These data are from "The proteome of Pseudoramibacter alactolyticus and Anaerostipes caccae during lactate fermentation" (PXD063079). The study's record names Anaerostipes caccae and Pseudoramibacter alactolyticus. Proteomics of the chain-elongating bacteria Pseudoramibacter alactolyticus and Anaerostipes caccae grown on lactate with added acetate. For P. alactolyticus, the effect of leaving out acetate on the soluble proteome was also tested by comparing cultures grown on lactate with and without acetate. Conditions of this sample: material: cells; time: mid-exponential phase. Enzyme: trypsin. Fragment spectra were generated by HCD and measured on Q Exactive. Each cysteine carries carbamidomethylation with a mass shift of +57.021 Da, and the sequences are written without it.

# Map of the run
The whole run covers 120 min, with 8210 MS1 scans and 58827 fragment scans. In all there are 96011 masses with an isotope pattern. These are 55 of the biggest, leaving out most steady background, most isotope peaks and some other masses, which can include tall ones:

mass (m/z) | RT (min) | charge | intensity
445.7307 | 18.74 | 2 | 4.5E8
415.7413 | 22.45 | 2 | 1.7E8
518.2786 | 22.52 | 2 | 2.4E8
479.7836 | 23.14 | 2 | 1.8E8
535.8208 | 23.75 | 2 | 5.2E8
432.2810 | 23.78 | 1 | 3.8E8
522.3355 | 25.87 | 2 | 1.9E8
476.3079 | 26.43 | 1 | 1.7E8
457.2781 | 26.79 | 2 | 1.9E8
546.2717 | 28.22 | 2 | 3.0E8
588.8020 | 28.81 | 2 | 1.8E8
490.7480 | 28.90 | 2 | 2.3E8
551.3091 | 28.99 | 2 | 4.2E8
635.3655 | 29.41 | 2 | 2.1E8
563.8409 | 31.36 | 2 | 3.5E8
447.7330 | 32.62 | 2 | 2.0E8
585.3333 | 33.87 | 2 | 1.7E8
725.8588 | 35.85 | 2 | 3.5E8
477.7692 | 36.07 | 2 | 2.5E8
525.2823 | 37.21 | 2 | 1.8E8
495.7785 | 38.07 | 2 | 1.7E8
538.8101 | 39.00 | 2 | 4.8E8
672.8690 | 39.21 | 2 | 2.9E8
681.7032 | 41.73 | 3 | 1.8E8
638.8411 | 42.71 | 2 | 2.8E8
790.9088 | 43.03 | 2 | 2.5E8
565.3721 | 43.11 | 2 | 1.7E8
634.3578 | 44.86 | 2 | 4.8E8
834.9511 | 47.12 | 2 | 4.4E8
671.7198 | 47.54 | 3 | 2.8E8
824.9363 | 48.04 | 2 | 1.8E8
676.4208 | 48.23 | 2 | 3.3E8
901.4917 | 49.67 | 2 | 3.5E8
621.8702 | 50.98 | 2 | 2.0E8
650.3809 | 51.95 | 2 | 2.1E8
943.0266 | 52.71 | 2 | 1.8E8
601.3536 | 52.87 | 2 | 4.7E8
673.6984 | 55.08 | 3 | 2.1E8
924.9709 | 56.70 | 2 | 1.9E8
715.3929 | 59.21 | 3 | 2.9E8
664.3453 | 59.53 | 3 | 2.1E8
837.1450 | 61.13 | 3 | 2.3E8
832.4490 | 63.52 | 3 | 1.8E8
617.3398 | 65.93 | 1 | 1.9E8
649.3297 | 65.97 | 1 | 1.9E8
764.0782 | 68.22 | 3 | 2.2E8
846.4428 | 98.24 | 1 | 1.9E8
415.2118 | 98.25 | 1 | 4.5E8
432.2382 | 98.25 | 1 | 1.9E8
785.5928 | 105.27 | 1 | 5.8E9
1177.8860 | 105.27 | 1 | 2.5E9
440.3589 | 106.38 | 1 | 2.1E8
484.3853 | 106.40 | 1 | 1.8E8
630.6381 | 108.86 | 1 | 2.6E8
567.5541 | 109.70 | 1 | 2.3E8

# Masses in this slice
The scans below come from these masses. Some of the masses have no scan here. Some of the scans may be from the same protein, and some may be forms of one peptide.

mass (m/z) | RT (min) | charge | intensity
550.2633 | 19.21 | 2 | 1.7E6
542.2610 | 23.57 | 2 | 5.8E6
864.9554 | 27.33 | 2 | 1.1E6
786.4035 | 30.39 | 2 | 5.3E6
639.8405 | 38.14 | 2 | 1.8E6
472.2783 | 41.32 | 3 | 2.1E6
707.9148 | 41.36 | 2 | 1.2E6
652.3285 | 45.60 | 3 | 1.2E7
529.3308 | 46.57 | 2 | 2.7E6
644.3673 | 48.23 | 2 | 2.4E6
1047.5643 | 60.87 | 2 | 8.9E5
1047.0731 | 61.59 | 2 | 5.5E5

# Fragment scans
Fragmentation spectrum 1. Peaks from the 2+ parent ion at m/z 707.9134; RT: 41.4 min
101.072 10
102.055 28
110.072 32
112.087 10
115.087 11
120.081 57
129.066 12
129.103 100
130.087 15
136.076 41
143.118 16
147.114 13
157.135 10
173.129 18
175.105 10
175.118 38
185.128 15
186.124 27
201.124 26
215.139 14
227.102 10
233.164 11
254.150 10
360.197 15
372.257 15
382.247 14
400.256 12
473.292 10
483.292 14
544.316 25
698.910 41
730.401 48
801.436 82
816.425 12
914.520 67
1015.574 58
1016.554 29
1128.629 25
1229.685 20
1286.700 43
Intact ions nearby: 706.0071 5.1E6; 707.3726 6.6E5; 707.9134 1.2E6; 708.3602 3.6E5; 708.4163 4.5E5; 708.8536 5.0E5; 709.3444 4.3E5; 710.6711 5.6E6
Identified fragments:
ion	m/z
y1	175.12
y3	360.20
y4	473.29
y5	544.32
y6	730.40
y7	801.44
y8	914.52
y9	1015.57
y11	1229.69
y12	1286.70
b2	186.12
b4	400.26
b4-H2O	382.25
b5-H2O	483.29
a4	372.26
p-H2O^2+	698.91
int IA-CO	157.14
int IA	185.13
int TL	215.14
immonium R-NH3	112.09
Candidates, best first:
* KGTLTIAWAIANR [99%]
From: phosphoenolpyruvate carboxykinase (ATP) (ANACAC_02536, B0MFK0, Anaerostipes caccae)

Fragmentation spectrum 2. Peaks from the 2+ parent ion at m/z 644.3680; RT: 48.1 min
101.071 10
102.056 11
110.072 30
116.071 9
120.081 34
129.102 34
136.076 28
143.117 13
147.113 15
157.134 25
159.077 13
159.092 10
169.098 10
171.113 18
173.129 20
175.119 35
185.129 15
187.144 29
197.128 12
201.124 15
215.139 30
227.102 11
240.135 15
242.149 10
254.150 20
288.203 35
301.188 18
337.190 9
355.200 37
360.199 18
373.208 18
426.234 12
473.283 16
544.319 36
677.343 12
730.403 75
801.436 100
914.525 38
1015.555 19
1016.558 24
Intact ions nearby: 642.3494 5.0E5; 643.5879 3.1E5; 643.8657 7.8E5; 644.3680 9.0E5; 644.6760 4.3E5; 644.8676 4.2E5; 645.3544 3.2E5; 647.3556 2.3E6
Identified fragments:
ion	m/z
y1	175.12
y3	360.20
y4	473.28
y5	544.32
y6	730.40
y7	801.44
y8	914.53
b2	159.08
b4	373.21
b3-H2O	254.15
b4-H2O	355.20
int IA-CO	157.13
int IA	185.13
int TL-CO	187.14
int TL-H2O	197.13
int TL	215.14
immonium W	159.09
Candidates, best first:
* GTLTIAWAIANR picked at isotope +1 [99%]
From: phosphoenolpyruvate carboxykinase (ATP) (ANACAC_02536, B0MFK0, Anaerostipes caccae)

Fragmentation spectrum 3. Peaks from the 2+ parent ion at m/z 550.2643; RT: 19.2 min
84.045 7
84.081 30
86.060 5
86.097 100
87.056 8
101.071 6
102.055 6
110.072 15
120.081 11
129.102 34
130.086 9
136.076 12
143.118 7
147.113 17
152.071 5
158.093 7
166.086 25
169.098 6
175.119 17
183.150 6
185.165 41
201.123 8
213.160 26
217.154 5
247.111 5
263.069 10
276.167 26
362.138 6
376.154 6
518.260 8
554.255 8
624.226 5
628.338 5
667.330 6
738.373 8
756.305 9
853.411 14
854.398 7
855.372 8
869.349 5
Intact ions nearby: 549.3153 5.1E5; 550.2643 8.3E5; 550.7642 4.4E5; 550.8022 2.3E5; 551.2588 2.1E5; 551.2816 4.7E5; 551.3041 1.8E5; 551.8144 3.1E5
Identified fragments:
ion	m/z
y1	175.12
y2	276.17
y4	554.26
y6	738.37
y7	853.41
b2	247.11
b3	362.14
y1-NH3	158.09
p-CH4SO^2+	518.26
immonium L/I	86.10
immonium Y	136.08
Candidates, best first:
* VM(ox)DAIYDTR [90%]
From: phosphoenolpyruvate carboxykinase (ATP) (ANACAC_02536, B0MFK0, Anaerostipes caccae)

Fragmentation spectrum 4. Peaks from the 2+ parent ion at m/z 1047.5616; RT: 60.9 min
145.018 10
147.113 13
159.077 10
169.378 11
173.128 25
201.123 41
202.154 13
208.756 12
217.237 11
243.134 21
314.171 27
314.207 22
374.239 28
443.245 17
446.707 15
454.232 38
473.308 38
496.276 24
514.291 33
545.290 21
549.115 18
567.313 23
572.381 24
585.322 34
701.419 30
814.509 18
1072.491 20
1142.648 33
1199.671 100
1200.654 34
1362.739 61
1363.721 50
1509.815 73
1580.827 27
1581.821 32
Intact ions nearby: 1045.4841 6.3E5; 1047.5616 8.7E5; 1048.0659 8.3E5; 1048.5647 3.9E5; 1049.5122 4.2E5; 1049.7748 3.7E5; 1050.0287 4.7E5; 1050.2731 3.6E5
Identified fragments:
ion	m/z
y1	147.11
y3	374.24
y4	473.31
y5	572.38
y6	701.42
y7	814.51
y10	1142.65
y11	1199.67
y12	1362.74
y13	1509.82
y14	1580.83
b2	201.12
b3	314.21
b4	443.25
b5	514.29
b6	585.32
b5-H2O	496.28
b6-H2O	567.31
a2	173.13
int IE	243.13
int IEA	314.17
y14 iso1	1581.82
Candidates, best first:
* SIIEAAFYGNN(deam)VIEVVNLK [50%]
* SIIEAAFYGN(deam)NVIEVVNLK [45%]
From: phosphoenolpyruvate carboxykinase (ATP) (ANACAC_02536, B0MFK0, Anaerostipes caccae)

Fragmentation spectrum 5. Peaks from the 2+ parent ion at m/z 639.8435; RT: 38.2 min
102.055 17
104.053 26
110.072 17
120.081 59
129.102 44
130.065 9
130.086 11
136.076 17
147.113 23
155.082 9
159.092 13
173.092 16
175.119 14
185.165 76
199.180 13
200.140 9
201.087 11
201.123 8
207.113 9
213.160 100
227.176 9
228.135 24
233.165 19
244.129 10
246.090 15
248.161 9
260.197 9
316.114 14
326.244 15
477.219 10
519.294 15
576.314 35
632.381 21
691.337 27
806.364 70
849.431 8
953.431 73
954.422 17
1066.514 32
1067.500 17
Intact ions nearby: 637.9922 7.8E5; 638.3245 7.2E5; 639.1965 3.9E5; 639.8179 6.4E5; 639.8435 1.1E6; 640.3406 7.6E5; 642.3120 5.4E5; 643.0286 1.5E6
Identified fragments:
ion	m/z
y1	175.12
y5	519.29
y6	576.31
y7	691.34
y8	806.36
y9	953.43
y9^2+	477.22
y10	1066.51
b2	213.16
b3	326.24
a2	185.17
int LL-CO	199.18
int VT	201.12
int LL	227.18
int GSV	244.13
immonium F	120.08
Candidates, best first:
* VLLFN(deam)DGSVTGR [99%]
From: phosphoenolpyruvate carboxykinase (ATP) (ANACAC_02536, B0MFK0, Anaerostipes caccae)

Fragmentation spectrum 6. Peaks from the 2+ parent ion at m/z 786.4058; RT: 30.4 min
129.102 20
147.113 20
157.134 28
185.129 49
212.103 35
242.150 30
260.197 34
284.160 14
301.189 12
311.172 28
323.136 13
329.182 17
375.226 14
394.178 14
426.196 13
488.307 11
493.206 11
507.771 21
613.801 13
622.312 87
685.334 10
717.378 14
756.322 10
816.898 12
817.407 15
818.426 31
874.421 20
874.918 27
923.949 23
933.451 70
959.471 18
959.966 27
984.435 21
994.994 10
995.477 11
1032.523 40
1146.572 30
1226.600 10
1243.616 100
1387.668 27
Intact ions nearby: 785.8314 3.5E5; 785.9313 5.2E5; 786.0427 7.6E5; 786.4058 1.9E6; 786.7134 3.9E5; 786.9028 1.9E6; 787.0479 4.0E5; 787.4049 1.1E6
Identified fragments:
ion	m/z
y1	147.11
y2	260.20
y3	375.23
y4	488.31
y6	717.38
y7	818.43
y8	933.45
y9	1032.52
y10	1146.57
y11	1243.62
y11^2+	622.31
y13	1387.67
b2	185.13
b3	242.15
b4	329.18
y1-H2O	129.10
y11-NH3	1226.60
y11-NH3^2+	613.80
y13-H2O^2+	685.33
b4-H2O	311.17
a2	157.13
a4	301.19
int PN	212.10
int PNVD	426.20
Candidates, best first:
* IAGSPNVDTNDLDLK [90%]
From: phosphoenolpyruvate carboxykinase (ATP) (ANACAC_02536, B0MFK0, Anaerostipes caccae)

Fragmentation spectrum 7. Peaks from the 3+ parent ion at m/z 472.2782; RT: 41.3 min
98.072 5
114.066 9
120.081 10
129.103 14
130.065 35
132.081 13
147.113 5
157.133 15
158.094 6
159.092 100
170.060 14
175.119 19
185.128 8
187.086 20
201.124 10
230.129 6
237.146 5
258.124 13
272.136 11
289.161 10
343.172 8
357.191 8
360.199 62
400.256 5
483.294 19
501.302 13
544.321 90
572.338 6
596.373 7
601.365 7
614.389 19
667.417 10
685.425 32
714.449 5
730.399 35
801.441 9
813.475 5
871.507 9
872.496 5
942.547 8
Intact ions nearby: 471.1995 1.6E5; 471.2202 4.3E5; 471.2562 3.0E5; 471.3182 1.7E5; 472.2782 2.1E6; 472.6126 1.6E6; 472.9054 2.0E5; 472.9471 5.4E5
Same neutral mass as scan 1, at another charge and at about the same time. Recurring here: scan 1's b4, y1, y3, y5, y6 and y7.
Identified fragments:
ion	m/z
y1	175.12
y2	289.16
y3	360.20
y4^2+	237.15
y5	544.32
y6	730.40
y7	801.44
b4	400.26
b5	501.30
b6	614.39
b7	685.43
b8	871.51
b9	942.55
y1-NH3	158.09
y2-NH3	272.14
y3-NH3	343.17
y6-NH3^2+	357.19
b5-H2O	483.29
b6-H2O	596.37
b7-H2O	667.42
int IA-CO	157.13
int IA	185.13
int AW-CO	230.13
int AW	258.12
immonium W	159.09
Candidates, best first:
* KGTLTIAWAIANR [99%]
From: phosphoenolpyruvate carboxykinase (ATP) (ANACAC_02536, B0MFK0, Anaerostipes caccae)

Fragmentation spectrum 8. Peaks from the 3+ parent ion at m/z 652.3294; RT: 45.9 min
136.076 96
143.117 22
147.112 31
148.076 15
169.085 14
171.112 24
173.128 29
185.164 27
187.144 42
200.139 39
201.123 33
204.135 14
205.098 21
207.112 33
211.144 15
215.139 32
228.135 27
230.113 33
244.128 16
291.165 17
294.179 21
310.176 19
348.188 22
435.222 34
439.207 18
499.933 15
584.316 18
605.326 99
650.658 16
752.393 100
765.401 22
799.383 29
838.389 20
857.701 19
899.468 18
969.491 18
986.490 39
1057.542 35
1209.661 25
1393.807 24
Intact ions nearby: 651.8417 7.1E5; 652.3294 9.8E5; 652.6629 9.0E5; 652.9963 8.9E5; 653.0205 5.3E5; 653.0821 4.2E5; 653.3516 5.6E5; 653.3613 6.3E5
Identified fragments:
ion	m/z
y1	147.11
y2	204.14
y3	291.17
y4	348.19
y5	435.22
y7	605.33
y8	752.39
y9	899.47
y10	986.49
y11	1057.54
b2	201.12
b7	799.38
b9	969.49
a2	173.13
int VA-CO	143.12
int VA	171.11
int FG	205.10
immonium Y	136.08
Candidates, best first:
* LSPNHSYVASFFGLSGSGK [99%]
From: phosphoenolpyruvate carboxykinase (ATP) (ANACAC_02536, B0MFK0, Anaerostipes caccae)

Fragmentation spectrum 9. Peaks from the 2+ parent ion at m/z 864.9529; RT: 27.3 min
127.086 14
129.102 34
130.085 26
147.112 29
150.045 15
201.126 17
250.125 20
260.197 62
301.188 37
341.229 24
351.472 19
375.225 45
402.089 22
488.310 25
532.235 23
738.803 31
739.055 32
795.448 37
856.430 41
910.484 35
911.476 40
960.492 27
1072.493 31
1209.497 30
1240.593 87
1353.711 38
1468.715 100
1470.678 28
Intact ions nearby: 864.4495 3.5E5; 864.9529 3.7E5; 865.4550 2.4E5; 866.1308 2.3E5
Identified fragments:
ion	m/z
y1	147.11
y2	260.20
y3	375.23
y4	488.31
b3	341.23
b8	795.45
b9	910.48
b12	1240.59
b14	1468.72
y1-H2O	129.10
y1-NH3	130.09
Candidates, best first:
* RIAGSPNVDTNDLDLK picked at isotope +1 [90%]
From: phosphoenolpyruvate carboxykinase (ATP) (ANACAC_02536, B0MFK0, Anaerostipes caccae)

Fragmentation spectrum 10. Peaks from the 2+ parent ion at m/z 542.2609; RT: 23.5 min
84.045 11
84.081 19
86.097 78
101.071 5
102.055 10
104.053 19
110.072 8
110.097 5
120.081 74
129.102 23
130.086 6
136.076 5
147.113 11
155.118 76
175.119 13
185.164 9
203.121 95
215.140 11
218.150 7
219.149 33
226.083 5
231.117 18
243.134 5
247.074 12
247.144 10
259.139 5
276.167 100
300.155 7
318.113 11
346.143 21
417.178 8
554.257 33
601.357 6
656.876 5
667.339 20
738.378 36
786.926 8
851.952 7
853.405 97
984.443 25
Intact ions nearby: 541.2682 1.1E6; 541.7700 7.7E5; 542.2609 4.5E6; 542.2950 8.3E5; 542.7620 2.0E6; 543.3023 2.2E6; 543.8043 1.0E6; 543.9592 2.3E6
Relative to scan 3, this peptide measures about 16.01 Da lighter. The peaks in common include scan 3's y1, y2, y4, y6 and y7.
Identified fragments:
ion	m/z
y1	175.12
y2	276.17
y4	554.26
y5	667.34
y6	738.38
y7	853.41
y8	984.44
b2	231.12
b3	346.14
b4	417.18
y2-NH3	259.14
a2	203.12
int MD	247.07
int DAI	300.16
int MDA	318.11
immonium L/I	86.10
immonium M	104.05
immonium Y	136.08
Candidates, best first:
* VMDAIYDTR [99%]
From: phosphoenolpyruvate carboxykinase (ATP) (ANACAC_02536, B0MFK0, Anaerostipes caccae)

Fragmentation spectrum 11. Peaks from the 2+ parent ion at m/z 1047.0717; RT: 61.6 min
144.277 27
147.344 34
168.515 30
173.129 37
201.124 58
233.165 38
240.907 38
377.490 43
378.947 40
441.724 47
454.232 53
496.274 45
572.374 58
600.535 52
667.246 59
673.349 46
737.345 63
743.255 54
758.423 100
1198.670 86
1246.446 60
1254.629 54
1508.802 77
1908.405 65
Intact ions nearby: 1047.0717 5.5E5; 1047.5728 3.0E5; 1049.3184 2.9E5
Identified fragments:
ion	m/z
y5	572.37
y11	1198.67
y13	1508.80
b2	201.12
b5-H2O	496.27
a2	173.13
Candidates, best first:
* SIIEAAFYGNNVIEVVNLK [60%]
From: phosphoenolpyruvate carboxykinase (ATP) (ANACAC_02536, B0MFK0, Anaerostipes caccae), if the peptide is right

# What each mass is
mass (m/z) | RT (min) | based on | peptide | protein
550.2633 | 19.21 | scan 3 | VM(ox)DAIYDTR | phosphoenolpyruvate carboxykinase (ATP) (B0MFK0)
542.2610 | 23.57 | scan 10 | VMDAIYDTR | phosphoenolpyruvate carboxykinase (ATP) (B0MFK0)
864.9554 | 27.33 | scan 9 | RIAGSPNVDTNDLDLK picked at isotope +1 | phosphoenolpyruvate carboxykinase (ATP) (B0MFK0)
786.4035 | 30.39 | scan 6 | IAGSPNVDTNDLDLK | phosphoenolpyruvate carboxykinase (ATP) (B0MFK0)
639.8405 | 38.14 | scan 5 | VLLFN(deam)DGSVTGR | phosphoenolpyruvate carboxykinase (ATP) (B0MFK0)
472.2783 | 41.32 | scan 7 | KGTLTIAWAIANR | phosphoenolpyruvate carboxykinase (ATP) (B0MFK0)
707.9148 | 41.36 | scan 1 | KGTLTIAWAIANR | phosphoenolpyruvate carboxykinase (ATP) (B0MFK0)
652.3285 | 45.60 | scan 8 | LSPNHSYVASFFGLSGSGK | phosphoenolpyruvate carboxykinase (ATP) (B0MFK0)
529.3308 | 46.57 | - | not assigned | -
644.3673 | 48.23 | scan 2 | GTLTIAWAIANR picked at isotope +1 | phosphoenolpyruvate carboxykinase (ATP) (B0MFK0)
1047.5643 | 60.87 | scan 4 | SIIEAAFYGNN(deam)VIEVVNLK (site uncertain) | phosphoenolpyruvate carboxykinase (ATP) (B0MFK0)
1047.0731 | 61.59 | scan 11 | SIIEAAFYGNNVIEVVNLK (uncertain) | phosphoenolpyruvate carboxykinase (ATP) (B0MFK0), if the peptide is right

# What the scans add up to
- Scans 1, 2, 3, 4, 5, 6, 7, 8, 9 and 10: 8 peptides of phosphoenolpyruvate carboxykinase (ATP) (ANACAC_02536, B0MFK0, Anaerostipes caccae). These scans cover residues 24-42, 75-86, 92-116, 219-231 and 246-264 of its 555 residues. Scan 11 may belong here too.